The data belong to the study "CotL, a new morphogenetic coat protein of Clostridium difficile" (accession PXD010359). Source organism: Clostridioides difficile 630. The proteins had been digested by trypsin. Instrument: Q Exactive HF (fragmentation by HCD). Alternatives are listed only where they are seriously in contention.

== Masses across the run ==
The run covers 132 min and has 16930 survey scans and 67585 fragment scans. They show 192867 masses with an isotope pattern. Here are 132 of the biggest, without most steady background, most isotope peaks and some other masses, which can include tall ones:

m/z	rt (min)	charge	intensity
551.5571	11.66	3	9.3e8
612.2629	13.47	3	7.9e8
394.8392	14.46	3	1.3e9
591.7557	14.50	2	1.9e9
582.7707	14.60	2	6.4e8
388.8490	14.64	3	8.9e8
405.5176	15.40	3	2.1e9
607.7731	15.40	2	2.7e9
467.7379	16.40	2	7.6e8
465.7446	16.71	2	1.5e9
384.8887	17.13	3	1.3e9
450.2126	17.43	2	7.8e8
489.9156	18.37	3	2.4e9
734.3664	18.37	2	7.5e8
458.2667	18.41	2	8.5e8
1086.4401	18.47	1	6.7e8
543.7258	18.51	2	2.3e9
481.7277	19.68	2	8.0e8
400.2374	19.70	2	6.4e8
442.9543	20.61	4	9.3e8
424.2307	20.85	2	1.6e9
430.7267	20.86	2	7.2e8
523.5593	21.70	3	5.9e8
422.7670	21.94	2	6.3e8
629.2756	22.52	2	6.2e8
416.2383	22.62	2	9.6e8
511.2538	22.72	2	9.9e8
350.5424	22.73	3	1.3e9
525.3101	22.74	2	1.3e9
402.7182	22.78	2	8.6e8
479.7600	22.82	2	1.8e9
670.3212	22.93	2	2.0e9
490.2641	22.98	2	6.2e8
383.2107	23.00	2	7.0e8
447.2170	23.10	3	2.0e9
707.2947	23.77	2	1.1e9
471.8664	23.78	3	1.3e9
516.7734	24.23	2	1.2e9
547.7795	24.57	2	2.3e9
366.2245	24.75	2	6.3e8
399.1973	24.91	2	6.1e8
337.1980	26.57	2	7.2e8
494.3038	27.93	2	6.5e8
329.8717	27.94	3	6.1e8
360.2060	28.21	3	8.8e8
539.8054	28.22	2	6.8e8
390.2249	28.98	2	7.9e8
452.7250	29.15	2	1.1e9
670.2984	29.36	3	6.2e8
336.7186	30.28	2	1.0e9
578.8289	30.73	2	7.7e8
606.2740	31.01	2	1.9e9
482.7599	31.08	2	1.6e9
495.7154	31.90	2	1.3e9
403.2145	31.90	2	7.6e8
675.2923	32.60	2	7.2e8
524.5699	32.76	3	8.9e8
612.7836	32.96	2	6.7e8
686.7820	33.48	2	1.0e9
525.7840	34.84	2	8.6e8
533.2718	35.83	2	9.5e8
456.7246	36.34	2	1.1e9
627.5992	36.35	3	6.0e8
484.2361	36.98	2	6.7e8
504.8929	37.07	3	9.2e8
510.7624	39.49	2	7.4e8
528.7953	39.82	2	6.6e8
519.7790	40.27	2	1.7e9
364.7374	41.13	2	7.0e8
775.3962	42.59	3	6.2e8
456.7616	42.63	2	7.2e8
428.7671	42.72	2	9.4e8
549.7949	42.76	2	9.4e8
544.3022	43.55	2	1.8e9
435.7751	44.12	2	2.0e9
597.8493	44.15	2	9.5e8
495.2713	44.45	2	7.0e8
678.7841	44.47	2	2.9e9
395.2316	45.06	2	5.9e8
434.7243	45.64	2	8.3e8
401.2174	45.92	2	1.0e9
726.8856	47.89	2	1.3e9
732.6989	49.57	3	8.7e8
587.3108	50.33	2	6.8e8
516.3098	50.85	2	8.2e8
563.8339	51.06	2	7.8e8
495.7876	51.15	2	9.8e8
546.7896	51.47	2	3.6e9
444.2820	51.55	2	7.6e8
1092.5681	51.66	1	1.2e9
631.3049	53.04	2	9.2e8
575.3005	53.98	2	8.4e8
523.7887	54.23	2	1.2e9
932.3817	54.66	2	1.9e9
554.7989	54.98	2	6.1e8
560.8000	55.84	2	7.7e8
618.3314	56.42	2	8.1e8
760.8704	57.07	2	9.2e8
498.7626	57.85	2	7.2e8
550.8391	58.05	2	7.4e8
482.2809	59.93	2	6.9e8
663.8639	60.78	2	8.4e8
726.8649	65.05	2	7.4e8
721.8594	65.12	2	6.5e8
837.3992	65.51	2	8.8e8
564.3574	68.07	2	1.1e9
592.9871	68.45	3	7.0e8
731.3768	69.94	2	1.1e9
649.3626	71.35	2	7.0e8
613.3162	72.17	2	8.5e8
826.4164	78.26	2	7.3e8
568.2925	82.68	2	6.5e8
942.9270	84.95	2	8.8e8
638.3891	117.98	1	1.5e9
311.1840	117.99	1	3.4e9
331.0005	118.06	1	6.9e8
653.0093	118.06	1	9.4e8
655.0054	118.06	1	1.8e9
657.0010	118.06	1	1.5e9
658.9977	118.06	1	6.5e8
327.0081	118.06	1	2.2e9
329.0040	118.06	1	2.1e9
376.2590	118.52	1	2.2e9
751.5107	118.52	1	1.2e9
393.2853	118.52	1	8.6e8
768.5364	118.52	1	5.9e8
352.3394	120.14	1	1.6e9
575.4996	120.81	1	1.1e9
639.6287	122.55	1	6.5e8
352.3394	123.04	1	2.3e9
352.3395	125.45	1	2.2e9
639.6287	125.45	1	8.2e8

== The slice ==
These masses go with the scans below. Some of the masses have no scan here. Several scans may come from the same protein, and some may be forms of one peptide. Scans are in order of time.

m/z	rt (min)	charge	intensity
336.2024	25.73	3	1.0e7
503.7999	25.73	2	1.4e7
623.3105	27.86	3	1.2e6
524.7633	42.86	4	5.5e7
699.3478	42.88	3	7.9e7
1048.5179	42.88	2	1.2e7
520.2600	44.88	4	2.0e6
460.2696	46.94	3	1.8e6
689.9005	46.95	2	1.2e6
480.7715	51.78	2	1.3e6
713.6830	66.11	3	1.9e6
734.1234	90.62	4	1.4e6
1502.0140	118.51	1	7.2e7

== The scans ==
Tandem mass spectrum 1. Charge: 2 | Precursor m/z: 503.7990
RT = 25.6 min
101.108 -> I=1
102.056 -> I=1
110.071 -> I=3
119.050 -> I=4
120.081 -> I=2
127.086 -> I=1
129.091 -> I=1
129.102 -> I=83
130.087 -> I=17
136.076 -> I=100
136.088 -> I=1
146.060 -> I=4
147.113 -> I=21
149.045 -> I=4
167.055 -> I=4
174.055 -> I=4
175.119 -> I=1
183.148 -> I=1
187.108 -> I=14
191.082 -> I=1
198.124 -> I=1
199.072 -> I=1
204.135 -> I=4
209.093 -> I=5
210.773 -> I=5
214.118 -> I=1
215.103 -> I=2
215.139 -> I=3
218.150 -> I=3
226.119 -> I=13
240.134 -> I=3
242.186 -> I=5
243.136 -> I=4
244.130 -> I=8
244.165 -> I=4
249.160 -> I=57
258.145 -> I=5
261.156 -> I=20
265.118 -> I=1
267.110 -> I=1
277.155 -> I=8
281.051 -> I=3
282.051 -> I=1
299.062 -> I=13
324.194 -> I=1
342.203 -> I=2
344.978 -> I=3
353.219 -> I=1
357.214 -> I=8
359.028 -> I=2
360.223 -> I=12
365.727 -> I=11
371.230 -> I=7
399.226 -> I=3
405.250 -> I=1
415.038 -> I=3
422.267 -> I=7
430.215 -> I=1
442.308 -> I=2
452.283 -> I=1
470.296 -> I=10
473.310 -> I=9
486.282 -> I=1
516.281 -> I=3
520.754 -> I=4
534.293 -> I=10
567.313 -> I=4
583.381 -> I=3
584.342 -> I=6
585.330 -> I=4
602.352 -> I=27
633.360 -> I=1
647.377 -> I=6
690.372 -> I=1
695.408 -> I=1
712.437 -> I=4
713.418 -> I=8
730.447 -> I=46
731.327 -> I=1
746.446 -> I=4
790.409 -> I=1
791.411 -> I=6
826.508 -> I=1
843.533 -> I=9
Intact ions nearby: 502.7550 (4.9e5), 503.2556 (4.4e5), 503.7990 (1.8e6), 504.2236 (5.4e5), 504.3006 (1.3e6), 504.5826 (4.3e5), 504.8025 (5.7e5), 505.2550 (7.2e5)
Assignment: YLKEIVNK
Confidence: 99%
Protein: Oxidoreductase (CD630_16230, Q186H7)
Fragment matches: 101.108 imm. K, 102.056 imm. E, 129.102 y1-H2O, 130.087 y1-NH3, 136.076 imm. Y, 147.113 y1, 214.118 internal-VN, 215.139 internal-EI-CO, 240.134 internal-KE-H2O, 242.186 internal-LK, 243.136 internal-EI, 244.130 y2-NH3, 249.160 a2, 258.145 internal-KE, 261.156 y2, 277.155 b2, 324.194 b5²⁺, 342.203 internal-EIV, 353.219 internal-LKE-H2O, 357.214 y6-NH3²⁺, 360.223 y3, 365.727 y6²⁺, 371.230 internal-LKE, 405.250 b3, 422.267 y7²⁺, 470.296 internal-KEIV, 473.310 y4, 516.281 b4-H2O, 534.293 b4, 584.342 y5-H2O, 585.330 y5-NH3, 602.352 y5, 647.377 b5, 712.437 y6-H2O, 713.418 y6-NH3, 730.447 y6, 746.446 b6, 826.508 y7-NH3, 843.533 y7

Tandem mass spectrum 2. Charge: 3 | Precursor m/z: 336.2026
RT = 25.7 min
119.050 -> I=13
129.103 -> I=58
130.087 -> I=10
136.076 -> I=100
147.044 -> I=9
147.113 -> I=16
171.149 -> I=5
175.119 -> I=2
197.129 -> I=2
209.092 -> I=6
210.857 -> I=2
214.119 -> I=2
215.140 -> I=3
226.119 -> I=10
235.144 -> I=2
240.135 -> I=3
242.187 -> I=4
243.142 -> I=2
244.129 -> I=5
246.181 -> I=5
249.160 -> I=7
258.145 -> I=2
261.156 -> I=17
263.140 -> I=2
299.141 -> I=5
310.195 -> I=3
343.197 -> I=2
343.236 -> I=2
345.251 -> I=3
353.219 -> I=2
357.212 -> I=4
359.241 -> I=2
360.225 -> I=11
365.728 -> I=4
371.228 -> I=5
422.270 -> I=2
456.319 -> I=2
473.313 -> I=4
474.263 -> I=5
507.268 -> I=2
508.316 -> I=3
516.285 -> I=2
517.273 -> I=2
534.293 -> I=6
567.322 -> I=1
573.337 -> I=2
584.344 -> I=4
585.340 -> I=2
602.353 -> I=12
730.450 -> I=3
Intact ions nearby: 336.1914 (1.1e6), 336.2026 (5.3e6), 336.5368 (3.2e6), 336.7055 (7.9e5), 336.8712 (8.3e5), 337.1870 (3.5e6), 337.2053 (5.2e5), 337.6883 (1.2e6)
Same neutral mass as scan 1, in a different charge state and at about the same time. The peaks in common include that scan's y1, y2, y3, y4, y5, y6, y6²⁺ and y7²⁺.
Assignment: YLKEIVNK
Confidence: 99%
Protein: Oxidoreductase (CD630_16230, Q186H7)
Fragment matches: 129.103 y1-H2O, 130.087 y1-NH3, 136.076 imm. Y, 147.113 y1, 214.119 internal-VN, 240.135 internal-KE-H2O, 242.187 internal-LK, 244.129 y2-NH3, 249.160 a2, 258.145 internal-KE, 261.156 y2, 343.197 y3-NH3, 353.219 internal-LKE-H2O, 357.212 y6-NH3²⁺, 360.225 y3, 365.728 y6²⁺, 371.228 internal-LKE, 422.270 y7²⁺, 473.313 y4, 516.285 b4-H2O, 534.293 b4, 584.344 y5-H2O, 602.353 y5, 730.450 y6

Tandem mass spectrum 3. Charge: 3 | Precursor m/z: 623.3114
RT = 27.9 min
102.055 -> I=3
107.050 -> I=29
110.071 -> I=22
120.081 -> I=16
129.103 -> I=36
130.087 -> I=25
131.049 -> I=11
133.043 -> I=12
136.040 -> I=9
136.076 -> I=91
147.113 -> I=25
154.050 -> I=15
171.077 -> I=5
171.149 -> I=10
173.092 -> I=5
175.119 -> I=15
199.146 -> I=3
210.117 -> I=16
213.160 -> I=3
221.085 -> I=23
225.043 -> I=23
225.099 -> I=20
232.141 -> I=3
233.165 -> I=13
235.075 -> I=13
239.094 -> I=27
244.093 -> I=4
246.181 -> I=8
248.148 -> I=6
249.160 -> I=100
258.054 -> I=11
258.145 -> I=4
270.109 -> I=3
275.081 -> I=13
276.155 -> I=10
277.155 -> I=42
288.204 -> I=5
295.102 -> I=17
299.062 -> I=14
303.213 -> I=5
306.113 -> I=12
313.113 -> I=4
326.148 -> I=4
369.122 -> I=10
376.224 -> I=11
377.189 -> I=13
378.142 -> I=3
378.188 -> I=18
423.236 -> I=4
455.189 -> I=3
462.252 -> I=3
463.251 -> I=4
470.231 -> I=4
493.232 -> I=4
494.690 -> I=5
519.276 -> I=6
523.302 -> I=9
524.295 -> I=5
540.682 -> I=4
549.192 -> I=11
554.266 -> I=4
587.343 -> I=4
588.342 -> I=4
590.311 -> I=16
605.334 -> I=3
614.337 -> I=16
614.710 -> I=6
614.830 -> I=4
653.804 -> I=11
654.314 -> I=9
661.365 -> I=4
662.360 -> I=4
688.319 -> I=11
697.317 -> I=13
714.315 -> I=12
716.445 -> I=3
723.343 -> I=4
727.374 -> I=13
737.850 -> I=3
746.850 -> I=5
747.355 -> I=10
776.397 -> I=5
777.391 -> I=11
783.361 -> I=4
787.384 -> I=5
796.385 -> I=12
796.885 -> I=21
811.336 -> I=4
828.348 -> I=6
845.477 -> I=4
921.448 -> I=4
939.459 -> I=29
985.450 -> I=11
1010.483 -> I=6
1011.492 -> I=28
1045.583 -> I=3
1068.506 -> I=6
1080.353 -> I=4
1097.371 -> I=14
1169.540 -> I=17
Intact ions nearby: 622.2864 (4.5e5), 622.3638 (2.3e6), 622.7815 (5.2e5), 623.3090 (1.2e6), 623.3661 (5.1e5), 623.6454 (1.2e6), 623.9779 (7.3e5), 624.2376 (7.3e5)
Assignment: YIVVSHTEPDHAGSVEK
Confidence: 99%
Protein: Oxidoreductase (CD630_16230, Q186H7)
Fragment matches: 102.055 imm. E, 110.071 imm. H, 129.103 y1-H2O, 130.087 y1-NH3, 136.076 imm. Y, 147.113 y1, 171.149 internal-VV-CO, 199.146 internal-VV, 213.160 internal-IV, 225.099 internal-SH, 249.160 a2, 258.145 y2-H2O, 276.155 y2, 277.155 b2, 326.148 internal-SHT, 376.224 b3, 423.236 internal-VVSH, 455.189 internal-SHTE, 462.252 y4, 470.231 y9²⁺, 519.276 y5, 590.311 y6, 653.804 y12²⁺, 688.319 y13-H2O²⁺, 697.317 y13²⁺, 727.374 y7, 737.850 y14-H2O²⁺, 746.850 y14²⁺, 747.355 b14²⁺, 787.384 y15-H2O²⁺, 796.385 y15²⁺, 796.885 b15²⁺, 921.448 y9-H2O, 939.459 y9, 1068.506 y10, 1169.540 y11

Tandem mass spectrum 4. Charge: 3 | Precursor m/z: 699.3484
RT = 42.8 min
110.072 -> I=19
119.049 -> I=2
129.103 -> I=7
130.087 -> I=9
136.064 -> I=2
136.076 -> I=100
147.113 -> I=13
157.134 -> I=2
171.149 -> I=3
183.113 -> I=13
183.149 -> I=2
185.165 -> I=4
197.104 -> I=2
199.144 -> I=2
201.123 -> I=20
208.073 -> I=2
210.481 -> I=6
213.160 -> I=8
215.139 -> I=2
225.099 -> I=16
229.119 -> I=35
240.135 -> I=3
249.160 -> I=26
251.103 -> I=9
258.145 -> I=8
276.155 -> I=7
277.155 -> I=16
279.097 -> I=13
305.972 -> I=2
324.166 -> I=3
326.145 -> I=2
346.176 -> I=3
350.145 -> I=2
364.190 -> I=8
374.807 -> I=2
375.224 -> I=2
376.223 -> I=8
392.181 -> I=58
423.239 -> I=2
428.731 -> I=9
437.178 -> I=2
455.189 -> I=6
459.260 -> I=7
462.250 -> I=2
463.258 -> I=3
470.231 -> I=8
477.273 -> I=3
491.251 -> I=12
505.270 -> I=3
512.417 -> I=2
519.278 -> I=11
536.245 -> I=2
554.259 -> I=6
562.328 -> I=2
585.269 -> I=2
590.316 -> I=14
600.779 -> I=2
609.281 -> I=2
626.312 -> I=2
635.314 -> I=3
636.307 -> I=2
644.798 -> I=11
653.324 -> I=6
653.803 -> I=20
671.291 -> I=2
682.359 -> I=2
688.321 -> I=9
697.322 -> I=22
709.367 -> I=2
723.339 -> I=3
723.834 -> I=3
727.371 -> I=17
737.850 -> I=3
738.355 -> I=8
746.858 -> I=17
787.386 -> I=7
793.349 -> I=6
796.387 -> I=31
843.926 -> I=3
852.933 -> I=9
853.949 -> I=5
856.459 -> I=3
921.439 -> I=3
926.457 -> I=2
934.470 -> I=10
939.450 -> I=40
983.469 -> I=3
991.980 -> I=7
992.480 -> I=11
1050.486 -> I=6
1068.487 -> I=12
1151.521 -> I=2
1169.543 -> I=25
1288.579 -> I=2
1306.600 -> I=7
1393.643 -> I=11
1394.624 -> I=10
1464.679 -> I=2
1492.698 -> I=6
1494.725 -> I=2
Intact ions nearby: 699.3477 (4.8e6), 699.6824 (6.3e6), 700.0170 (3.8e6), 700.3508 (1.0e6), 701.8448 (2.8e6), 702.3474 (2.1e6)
Relative to scan 3, this peptide measures about 228.11 Da heavier. The peaks in common include that scan's y9, y9²⁺, y10, y11, y12²⁺, y13²⁺, y14²⁺ and y15²⁺. Moved by the same mass: scan 3's b2 to 505.270 (b4 here).
Assignment: IDYIVVSHTEPDHAGSVEK
Confidence: 99%
Protein: Oxidoreductase (CD630_16230, Q186H7)
Fragment matches: 110.072 imm. H, 129.103 y1-H2O, 130.087 y1-NH3, 136.076 imm. Y, 147.113 y1, 171.149 internal-VV-CO, 185.165 internal-IV-CO, 197.104 internal-SH-CO, 199.144 internal-VV, 201.123 a2, 213.160 internal-IV, 225.099 internal-SH, 229.119 b2, 249.160 internal-YI-CO, 251.103 internal-DY-CO, 258.145 y2-H2O, 276.155 y2, 277.155 internal-YI, 279.097 internal-DY, 324.166 internal-VSH, 326.145 internal-SHT, 350.145 internal-PDH, 364.190 y7²⁺, 375.224 y3, 376.223 internal-YIV, 392.181 b3, 455.189 internal-SHTE, 462.250 y4, 470.231 y9²⁺, 477.273 a4, 491.251 internal-DYIV, 505.270 b4, 519.278 y5, 585.269 y11²⁺, 590.316 y6, 644.798 y12-H2O²⁺, 653.803 y12²⁺, 688.321 y13-H2O²⁺, 697.322 y13²⁺, 709.367 y7-H2O, 727.371 y7, 737.850 y14-H2O²⁺, 738.355 y14-NH3²⁺, 746.858 y14²⁺, 787.386 y15-H2O²⁺, 796.387 y15²⁺, 843.926 y16-H2O²⁺, 852.933 y16²⁺, 921.439 y9-H2O, 934.470 y17²⁺, 939.450 y9, 983.469 y18-NH3²⁺, 991.980 y18²⁺, 992.480 y18²⁺ M+1, 1050.486 y10-H2O, 1068.487 y10, 1151.521 y11-H2O, 1169.543 y11, 1288.579 y12-H2O, 1306.600 y12, 1393.643 y13, 1492.698 y14

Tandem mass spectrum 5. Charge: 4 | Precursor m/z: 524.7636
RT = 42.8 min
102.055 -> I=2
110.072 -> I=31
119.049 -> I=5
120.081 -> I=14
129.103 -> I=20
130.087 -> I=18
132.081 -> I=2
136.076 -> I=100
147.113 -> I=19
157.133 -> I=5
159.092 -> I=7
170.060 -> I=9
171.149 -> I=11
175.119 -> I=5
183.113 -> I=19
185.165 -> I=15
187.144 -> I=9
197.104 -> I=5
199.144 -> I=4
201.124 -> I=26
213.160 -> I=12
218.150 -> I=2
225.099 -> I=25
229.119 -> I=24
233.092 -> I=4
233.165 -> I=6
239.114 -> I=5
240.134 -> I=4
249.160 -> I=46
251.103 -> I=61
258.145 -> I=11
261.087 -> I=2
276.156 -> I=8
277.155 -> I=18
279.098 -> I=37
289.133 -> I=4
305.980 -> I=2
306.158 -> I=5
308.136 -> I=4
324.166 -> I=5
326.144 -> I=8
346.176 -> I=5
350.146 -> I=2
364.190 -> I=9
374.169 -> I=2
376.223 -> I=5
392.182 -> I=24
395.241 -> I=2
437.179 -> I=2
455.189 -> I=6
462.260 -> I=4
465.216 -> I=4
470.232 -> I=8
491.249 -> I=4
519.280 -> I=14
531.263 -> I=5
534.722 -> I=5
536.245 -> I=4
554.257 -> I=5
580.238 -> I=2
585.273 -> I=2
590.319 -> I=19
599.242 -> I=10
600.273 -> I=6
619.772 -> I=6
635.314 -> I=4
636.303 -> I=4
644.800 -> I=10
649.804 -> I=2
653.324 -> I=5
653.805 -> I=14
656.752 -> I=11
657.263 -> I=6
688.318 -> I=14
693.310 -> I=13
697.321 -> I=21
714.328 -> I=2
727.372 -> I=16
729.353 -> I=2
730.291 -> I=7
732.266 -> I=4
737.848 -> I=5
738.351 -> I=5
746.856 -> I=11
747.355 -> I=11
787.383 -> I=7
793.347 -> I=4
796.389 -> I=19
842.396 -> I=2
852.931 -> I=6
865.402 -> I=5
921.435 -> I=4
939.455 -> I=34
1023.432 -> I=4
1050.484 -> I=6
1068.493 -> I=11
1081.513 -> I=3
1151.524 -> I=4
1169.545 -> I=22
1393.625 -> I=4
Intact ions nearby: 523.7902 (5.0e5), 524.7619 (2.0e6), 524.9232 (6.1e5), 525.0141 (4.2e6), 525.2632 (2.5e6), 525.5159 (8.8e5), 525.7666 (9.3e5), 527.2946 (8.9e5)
Same neutral mass as scan 4, in a different charge state and at about the same time. Recurring here: that scan's y11, y11²⁺, y12²⁺, y13, y13²⁺, y14²⁺, y15²⁺ and y16²⁺.
Assignment: IDYIVVSHTEPDHAGSVEK
Confidence: 99%
Protein: Oxidoreductase (CD630_16230, Q186H7)
Fragment matches: 102.055 imm. E, 110.072 imm. H, 129.103 y1-H2O, 130.087 y1-NH3, 136.076 imm. Y, 147.113 y1, 171.149 internal-VV-CO, 185.165 internal-IV-CO, 197.104 internal-SH-CO, 199.144 internal-VV, 201.124 a2, 213.160 internal-IV, 225.099 internal-SH, 229.119 b2, 239.114 internal-HT, 249.160 internal-YI-CO, 251.103 internal-DY-CO, 258.145 y2-H2O, 276.156 y2, 277.155 internal-YI, 279.098 internal-DY, 306.158 internal-VSH-H2O, 308.136 internal-SHT-H2O, 324.166 internal-VSH, 326.144 internal-SHT, 350.146 internal-PDH, 364.190 y7²⁺, 374.169 b3-H2O, 376.223 internal-YIV, 392.182 b3, 455.189 internal-SHTE, 462.260 y4, 465.216 y13³⁺, 470.232 y9²⁺, 491.249 internal-DYIV, 519.280 y5, 531.263 y15³⁺, 585.273 y11²⁺, 590.319 y6, 644.800 y12-H2O²⁺, 653.805 y12²⁺, 688.318 y13-H2O²⁺, 697.321 y13²⁺, 727.372 y7, 737.848 y14-H2O²⁺, 738.351 y14-H2O²⁺ M+1, 746.856 y14²⁺, 747.355 y14²⁺ M+1, 787.383 y15-H2O²⁺, 796.389 y15²⁺, 842.396 y8, 852.931 y16²⁺, 921.435 y9-H2O, 939.455 y9, 1050.484 y10-H2O, 1068.493 y10, 1151.524 y11-H2O, 1169.545 y11, 1393.625 y13

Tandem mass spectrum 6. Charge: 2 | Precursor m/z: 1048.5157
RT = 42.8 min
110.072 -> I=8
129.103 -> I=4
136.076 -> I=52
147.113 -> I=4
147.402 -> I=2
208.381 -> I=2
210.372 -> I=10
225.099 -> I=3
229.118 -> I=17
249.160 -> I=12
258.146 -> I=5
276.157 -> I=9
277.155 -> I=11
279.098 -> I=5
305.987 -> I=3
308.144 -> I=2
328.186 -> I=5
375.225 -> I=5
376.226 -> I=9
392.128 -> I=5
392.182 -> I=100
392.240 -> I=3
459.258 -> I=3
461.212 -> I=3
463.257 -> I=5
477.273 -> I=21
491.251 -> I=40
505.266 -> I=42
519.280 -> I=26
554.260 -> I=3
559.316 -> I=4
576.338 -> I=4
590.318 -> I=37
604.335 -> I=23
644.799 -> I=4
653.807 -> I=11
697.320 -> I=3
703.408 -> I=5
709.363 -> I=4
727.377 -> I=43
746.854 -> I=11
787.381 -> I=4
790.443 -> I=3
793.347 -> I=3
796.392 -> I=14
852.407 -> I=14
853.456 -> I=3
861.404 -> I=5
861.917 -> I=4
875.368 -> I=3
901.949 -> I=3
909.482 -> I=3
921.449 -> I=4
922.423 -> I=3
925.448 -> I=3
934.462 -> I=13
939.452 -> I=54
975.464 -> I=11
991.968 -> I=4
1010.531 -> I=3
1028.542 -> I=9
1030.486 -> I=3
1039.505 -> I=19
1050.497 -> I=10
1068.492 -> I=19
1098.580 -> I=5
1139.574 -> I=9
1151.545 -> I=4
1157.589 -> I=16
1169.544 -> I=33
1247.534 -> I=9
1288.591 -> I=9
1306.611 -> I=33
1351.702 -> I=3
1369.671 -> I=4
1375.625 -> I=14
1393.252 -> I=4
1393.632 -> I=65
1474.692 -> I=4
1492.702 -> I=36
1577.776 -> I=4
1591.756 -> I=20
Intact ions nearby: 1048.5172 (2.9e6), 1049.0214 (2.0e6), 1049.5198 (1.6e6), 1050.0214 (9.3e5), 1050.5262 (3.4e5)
Same neutral mass as scan 4, in a different charge state and at about the same time. The peaks in common include scan 4's y12²⁺, y13, y13²⁺, y14, y14²⁺, y15²⁺, y17²⁺ and y18²⁺.
Assignment: IDYIVVSHTEPDHAGSVEK
Confidence: 99%
Protein: Oxidoreductase (CD630_16230, Q186H7)
Fragment matches: 110.072 imm. H, 129.103 y1-H2O, 136.076 imm. Y, 147.113 y1, 225.099 internal-SH, 229.118 b2, 249.160 internal-YI-CO, 258.146 y2-H2O, 276.157 y2, 277.155 internal-YI, 279.098 internal-DY, 375.225 y3, 376.226 internal-YIV, 392.182 b3, 477.273 a4, 491.251 internal-DYIV, 505.266 b4, 519.280 y5, 576.338 a5, 590.318 y6, 604.335 b5, 644.799 y12-H2O²⁺, 653.807 y12²⁺, 697.320 y13²⁺, 703.408 b6, 709.363 y7-H2O, 727.377 y7, 746.854 y14²⁺, 787.381 y15-H2O²⁺, 790.443 b7, 796.392 y15²⁺, 852.407 b16-H2O²⁺, 861.404 b16²⁺, 901.949 b17-H2O²⁺, 909.482 b8-H2O, 921.449 y9-H2O, 922.423 y9-NH3, 925.448 y17-H2O²⁺, 934.462 y17²⁺, 939.452 y9, 975.464 b18²⁺, 991.968 y18²⁺, 1010.531 b9-H2O, 1028.542 b9, 1039.505 parent-H2O²⁺, 1050.497 y10-H2O, 1068.492 y10, 1139.574 b10-H2O, 1151.545 y11-H2O, 1157.589 b10, 1169.544 y11, 1288.591 y12-H2O, 1306.611 y12, 1369.671 b12, 1375.625 y13-H2O, 1393.632 y13, 1474.692 y14-H2O, 1492.702 y14, 1577.776 b14, 1591.756 y15

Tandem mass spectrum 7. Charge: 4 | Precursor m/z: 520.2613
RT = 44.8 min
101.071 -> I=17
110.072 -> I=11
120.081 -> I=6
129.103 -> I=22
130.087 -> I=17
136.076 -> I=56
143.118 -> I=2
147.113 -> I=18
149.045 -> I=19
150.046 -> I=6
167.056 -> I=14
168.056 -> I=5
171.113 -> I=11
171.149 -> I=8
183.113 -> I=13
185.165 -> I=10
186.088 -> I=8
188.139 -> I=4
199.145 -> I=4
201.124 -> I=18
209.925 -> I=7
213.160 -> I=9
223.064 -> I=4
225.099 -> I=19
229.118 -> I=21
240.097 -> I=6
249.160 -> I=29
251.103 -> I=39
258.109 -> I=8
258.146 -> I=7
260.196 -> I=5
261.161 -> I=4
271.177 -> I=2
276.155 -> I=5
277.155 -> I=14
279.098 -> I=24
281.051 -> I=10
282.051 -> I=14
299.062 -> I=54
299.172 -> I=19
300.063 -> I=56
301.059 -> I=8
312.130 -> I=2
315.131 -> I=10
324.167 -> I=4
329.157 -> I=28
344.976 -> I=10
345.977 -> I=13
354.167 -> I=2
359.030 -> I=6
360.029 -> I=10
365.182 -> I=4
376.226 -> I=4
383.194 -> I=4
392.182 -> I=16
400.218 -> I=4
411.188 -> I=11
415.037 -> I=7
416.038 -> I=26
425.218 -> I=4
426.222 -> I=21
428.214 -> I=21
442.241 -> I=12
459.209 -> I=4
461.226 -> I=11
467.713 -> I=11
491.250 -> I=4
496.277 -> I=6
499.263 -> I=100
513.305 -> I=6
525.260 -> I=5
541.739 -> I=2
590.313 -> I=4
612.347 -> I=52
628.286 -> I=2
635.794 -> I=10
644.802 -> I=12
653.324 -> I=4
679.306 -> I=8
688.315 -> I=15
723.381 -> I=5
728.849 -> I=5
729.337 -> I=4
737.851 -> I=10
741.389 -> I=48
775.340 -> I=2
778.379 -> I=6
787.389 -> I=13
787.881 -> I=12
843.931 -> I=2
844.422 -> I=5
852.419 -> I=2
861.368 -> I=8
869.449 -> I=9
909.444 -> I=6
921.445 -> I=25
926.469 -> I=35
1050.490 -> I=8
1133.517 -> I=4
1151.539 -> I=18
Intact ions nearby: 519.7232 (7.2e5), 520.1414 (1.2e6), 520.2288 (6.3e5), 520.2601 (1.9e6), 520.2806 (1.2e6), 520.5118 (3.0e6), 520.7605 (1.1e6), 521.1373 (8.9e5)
Compared with scan 6, this peptide measures about 18.00 Da lighter. Shared peaks include that scan's b2, b3, y1, y2 and y6. Shifted by that mass, divided by the ion's charge: that scan's b16²⁺ to 852.419, y9 to 921.445, y10 to 1050.490, y11 to 1151.539, y12²⁺ to 644.802.
Assignment: IDYIVVSHTEPD[-18.0106]HAGSVEK
Confidence: 85%
Protein: Oxidoreductase (CD630_16230, Q186H7)
Fragment matches: 110.072 imm. H, 129.103 y1-H2O, 130.087 y1-NH3, 136.076 imm. Y, 147.113 y1, 201.124 a2, 229.118 b2, 258.146 y2-H2O, 276.155 y2, 324.167 internal-VSH, 376.226 internal-YIV, 392.182 b3, 425.218 internal-VSHT, 459.209 y13³⁺, 461.226 y9²⁺, 491.250 internal-DYIV, 525.260 y15³⁺, 590.313 y6, 635.794 y12-H2O²⁺, 644.802 y12²⁺, 679.306 y13-H2O²⁺, 688.315 y13²⁺, 728.849 y14-H2O²⁺, 729.337 y14-NH3²⁺, 737.851 y14²⁺, 778.379 y15-H2O²⁺, 787.389 y15²⁺, 843.931 y16²⁺, 852.419 b16²⁺, 921.445 y9, 1050.490 y10, 1133.517 y11-H2O, 1151.539 y11

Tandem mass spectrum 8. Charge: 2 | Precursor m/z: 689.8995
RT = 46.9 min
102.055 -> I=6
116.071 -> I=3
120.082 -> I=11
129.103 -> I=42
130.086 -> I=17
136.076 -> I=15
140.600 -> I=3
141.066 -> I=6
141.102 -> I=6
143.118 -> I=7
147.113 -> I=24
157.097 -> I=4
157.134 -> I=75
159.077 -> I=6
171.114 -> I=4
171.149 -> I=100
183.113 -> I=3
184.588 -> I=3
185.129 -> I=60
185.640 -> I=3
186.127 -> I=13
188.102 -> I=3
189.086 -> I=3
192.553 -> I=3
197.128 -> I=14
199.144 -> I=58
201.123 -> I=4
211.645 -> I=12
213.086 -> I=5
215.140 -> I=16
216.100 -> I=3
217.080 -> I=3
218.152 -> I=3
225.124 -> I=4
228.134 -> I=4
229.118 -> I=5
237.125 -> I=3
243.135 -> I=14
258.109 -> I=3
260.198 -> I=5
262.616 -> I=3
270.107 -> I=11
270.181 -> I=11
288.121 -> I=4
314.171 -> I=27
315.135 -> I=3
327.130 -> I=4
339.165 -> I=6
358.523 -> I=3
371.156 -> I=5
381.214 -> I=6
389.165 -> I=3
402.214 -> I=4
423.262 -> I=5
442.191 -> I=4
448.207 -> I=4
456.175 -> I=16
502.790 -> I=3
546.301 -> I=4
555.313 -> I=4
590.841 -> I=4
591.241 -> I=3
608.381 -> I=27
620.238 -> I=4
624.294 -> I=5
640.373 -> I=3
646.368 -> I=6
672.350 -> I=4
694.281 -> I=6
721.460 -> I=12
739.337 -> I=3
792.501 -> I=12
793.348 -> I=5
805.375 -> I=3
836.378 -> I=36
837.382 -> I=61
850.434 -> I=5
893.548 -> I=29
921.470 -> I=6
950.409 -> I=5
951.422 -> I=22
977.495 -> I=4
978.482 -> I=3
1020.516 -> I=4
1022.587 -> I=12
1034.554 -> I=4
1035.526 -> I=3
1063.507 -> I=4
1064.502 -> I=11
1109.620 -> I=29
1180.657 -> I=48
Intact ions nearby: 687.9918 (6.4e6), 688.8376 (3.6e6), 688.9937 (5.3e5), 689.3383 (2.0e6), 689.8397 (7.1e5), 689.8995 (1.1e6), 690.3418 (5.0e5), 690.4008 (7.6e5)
Assignment: VVASETAIK[+57.0215]YLK
Confidence: 90%
Protein: Oxidoreductase (CD630_16230, Q186H7)
Fragment matches: 102.055 imm. E, 129.103 y1-H2O, 130.086 y1-NH3, 136.076 imm. Y, 147.113 y1, 171.149 a2, 199.144 b2, 260.198 y2, 270.107 internal-ASE-H2O, 270.181 b3, 288.121 internal-ASE, 389.165 internal-ASET, 423.262 y3, 502.790 y8-H2O²⁺, 546.301 y9-H2O²⁺, 555.313 y9²⁺, 590.841 y10²⁺, 608.381 y4, 640.373 y11²⁺, 721.460 y5, 792.501 y6, 893.548 y7, 1022.587 y8, 1109.620 y9, 1180.657 y10

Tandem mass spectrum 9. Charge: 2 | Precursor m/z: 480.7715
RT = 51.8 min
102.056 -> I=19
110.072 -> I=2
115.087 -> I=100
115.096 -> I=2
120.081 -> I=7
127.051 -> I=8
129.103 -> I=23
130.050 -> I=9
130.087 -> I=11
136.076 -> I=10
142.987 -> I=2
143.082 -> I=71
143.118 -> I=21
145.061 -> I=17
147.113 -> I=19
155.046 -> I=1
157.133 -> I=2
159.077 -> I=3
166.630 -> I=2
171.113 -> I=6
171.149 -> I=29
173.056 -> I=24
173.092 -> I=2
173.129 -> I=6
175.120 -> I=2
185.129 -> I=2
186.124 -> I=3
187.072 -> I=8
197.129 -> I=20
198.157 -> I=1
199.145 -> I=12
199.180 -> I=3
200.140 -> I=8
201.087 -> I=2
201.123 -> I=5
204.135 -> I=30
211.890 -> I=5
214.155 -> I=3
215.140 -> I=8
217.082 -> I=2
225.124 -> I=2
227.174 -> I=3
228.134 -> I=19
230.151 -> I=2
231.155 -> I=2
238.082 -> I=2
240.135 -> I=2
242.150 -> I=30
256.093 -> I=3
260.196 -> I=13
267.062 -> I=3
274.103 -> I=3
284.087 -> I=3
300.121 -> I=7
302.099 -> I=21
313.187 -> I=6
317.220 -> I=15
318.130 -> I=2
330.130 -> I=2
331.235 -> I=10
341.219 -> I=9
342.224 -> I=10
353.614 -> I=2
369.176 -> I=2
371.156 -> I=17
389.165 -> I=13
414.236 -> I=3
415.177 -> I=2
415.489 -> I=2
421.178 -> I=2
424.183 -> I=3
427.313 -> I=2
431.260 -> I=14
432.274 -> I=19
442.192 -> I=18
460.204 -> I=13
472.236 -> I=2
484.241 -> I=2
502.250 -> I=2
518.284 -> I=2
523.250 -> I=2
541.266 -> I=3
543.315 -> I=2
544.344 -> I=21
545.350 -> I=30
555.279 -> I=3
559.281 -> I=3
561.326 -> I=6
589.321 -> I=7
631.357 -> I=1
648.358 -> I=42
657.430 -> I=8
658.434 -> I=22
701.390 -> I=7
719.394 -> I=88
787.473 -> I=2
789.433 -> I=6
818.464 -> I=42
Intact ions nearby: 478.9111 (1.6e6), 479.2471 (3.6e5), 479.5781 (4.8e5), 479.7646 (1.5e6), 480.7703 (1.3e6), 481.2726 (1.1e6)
Assignment: [+43.0058]-VVASETAIK
Confidence: 80%
Protein: Oxidoreductase (CD630_16230, Q186H7), if the peptide is right
Fragment matches: 102.056 imm. E, 115.087 a1, 129.103 y1-H2O, 130.087 y1-NH3, 143.082 b1, 143.118 internal-VA-CO, 147.113 y1, 157.133 internal-AI-CO, 159.077 internal-AS, 171.113 internal-VA, 173.092 internal-TA, 185.129 internal-AI, 214.155 a2, 217.082 internal-SE, 242.150 b2, 260.196 y2, 300.121 internal-SET-H2O, 313.187 b3, 318.130 internal-SET, 331.235 y3, 389.165 internal-ASET, 543.315 y5-H2O, 561.326 y5, 648.358 y6, 701.390 y7-H2O, 719.394 y7, 818.464 y8

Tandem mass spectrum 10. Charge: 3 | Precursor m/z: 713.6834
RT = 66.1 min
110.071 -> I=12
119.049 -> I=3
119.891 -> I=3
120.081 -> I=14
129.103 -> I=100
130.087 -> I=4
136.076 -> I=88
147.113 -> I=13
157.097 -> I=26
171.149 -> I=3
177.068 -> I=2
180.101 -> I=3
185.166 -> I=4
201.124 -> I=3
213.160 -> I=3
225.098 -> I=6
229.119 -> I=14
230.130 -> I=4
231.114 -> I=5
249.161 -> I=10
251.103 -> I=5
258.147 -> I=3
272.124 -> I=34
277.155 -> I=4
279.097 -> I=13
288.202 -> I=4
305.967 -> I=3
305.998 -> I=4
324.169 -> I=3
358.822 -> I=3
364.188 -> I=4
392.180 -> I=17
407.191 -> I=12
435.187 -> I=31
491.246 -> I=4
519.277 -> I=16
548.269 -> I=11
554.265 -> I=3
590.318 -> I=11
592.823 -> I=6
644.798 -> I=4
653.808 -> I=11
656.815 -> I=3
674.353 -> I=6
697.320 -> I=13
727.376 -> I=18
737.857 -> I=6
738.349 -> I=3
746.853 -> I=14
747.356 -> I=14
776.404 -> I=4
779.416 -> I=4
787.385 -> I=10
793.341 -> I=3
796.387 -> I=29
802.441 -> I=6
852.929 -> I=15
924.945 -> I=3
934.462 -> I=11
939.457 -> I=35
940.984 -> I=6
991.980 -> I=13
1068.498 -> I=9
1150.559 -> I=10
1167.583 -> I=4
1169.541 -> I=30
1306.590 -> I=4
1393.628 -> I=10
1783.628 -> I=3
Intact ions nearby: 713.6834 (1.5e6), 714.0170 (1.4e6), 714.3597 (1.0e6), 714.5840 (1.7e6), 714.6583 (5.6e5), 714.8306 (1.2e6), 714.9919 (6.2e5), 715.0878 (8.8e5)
Relative to scan 5, the neutral mass is about 43.00 Da heavier. Shared peaks include scan 5's y10, y11, y12²⁺, y13, y13²⁺, y14²⁺, y15²⁺ and y16²⁺. Moved by the same mass: scan 5's b2 to 272.124, b3 to 435.187.
Assignment: [+43.0058]-IDYIVVSHTEPDHAGSVEK
Confidence: 85%
Protein: Oxidoreductase (CD630_16230, Q186H7)
Fragment matches: 110.071 imm. H, 129.103 a1, 130.087 y1-NH3, 136.076 imm. Y, 147.113 y1, 157.097 b1, 185.166 internal-IV-CO, 201.124 internal-VE-CO, 213.160 internal-IV, 225.098 internal-SH, 229.119 internal-VE, 249.161 internal-YI-CO, 251.103 internal-DY-CO, 258.147 y2-H2O, 272.124 b2, 277.155 internal-YI, 279.097 internal-DY, 324.169 internal-VSH, 364.188 y7²⁺, 392.180 internal-DYI, 407.191 a3, 435.187 b3, 519.277 y5, 548.269 b4, 590.318 y6, 644.798 y12-H2O²⁺, 653.808 y12²⁺, 697.320 y13²⁺, 727.376 y7, 737.857 y14-H2O²⁺, 738.349 y14-NH3²⁺, 746.853 y14²⁺, 747.356 y14²⁺ M+1, 787.385 y15-H2O²⁺, 796.387 y15²⁺, 852.929 y16²⁺, 934.462 y17²⁺, 939.457 y9, 991.980 y18²⁺, 1068.498 y10, 1169.541 y11, 1306.590 y12, 1393.628 y13

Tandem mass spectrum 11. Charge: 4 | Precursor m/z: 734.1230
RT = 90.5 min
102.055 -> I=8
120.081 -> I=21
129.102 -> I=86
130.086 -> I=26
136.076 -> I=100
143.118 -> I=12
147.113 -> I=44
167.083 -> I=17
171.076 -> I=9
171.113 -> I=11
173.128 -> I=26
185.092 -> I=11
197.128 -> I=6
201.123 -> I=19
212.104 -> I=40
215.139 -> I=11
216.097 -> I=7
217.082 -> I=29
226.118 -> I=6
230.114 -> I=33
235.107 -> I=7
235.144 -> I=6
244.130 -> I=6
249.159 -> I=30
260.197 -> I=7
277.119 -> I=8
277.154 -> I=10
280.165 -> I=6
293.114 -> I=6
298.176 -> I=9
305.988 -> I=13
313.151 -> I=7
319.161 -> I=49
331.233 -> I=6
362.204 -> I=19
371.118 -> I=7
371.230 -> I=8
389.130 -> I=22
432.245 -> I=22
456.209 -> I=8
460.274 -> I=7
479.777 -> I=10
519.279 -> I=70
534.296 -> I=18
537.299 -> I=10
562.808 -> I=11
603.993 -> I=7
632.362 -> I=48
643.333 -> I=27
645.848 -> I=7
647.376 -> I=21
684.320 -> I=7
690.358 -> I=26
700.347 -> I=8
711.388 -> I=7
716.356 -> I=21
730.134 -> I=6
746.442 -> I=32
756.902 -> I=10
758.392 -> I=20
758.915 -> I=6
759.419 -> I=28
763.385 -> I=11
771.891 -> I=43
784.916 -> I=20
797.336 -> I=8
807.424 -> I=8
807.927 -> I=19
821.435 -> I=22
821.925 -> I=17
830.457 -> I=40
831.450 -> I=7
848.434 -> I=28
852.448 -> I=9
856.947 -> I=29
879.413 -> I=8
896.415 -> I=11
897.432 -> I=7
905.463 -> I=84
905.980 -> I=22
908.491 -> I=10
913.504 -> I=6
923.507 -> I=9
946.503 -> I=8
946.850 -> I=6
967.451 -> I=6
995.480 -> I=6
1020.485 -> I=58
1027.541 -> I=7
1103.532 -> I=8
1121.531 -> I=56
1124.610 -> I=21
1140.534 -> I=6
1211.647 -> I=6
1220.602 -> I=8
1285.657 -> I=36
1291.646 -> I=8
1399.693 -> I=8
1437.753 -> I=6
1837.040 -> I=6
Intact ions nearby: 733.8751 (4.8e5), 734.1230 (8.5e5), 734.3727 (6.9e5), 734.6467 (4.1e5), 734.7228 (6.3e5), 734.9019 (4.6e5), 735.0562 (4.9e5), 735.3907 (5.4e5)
Assignment: YLKEIVNKDFEYVAVTDGDTLSIGDK as its M+1 isotope
Confidence: 99%
Protein: Oxidoreductase (CD630_16230, Q186H7)
Fragment matches: 102.055 imm. E, 120.081 imm. F, 129.102 y1-H2O, 130.086 y1-NH3, 136.076 imm. Y, 143.118 internal-VA-CO, 147.113 y1, 171.113 internal-VA, 173.128 internal-VT-CO, 197.128 internal-TL-H2O, 201.123 internal-VT, 215.139 internal-TL, 217.082 internal-TD, 244.130 y2-H2O, 249.159 a2, 277.119 internal-FE, 277.154 b2, 293.114 internal-EY, 319.161 y3, 371.230 internal-LKE, 389.130 internal-TDGD, 432.245 y4, 519.279 y5, 534.296 b4, 632.362 y6, 647.376 b5, 690.358 b11²⁺, 746.442 b6, 763.385 b12-NH3²⁺, 771.891 b12²⁺, 821.435 b13²⁺, 848.434 y8, 856.947 b14²⁺, 905.463 y9, 1020.485 y10, 1103.532 y11-H2O, 1121.531 y11, 1220.602 y12, 1291.646 y13

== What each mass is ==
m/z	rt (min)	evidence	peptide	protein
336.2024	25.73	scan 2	YLKEIVNK	Oxidoreductase (Q186H7)
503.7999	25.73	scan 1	YLKEIVNK	Oxidoreductase (Q186H7)
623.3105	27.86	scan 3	YIVVSHTEPDHAGSVEK	Oxidoreductase (Q186H7)
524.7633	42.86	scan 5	IDYIVVSHTEPDHAGSVEK	Oxidoreductase (Q186H7)
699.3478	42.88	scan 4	IDYIVVSHTEPDHAGSVEK	Oxidoreductase (Q186H7)
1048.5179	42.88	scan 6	IDYIVVSHTEPDHAGSVEK	Oxidoreductase (Q186H7)
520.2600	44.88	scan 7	IDYIVVSHTEPD[-18.0106]HAGSVEK	Oxidoreductase (Q186H7)
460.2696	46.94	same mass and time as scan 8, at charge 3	VVASETAIK[+57.0215]YLK	Oxidoreductase (Q186H7)
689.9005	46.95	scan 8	VVASETAIK[+57.0215]YLK	Oxidoreductase (Q186H7)
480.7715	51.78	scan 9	[+43.0058]-VVASETAIK (uncertain)	Oxidoreductase (Q186H7), if the peptide is right
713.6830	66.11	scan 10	[+43.0058]-IDYIVVSHTEPDHAGSVEK	Oxidoreductase (Q186H7)
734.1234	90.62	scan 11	YLKEIVNKDFEYVAVTDGDTLSIGDK as its M+1 isotope	Oxidoreductase (Q186H7)
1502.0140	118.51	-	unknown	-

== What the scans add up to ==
- Scans 1, 2, 3, 4, 5, 6, 7, 8, 10 and 11: 5 peptides of Oxidoreductase (CD630_16230, Q186H7). These scans cover residues 76-94 and 104-138 of its 843 residues. Scan 9 may belong here too.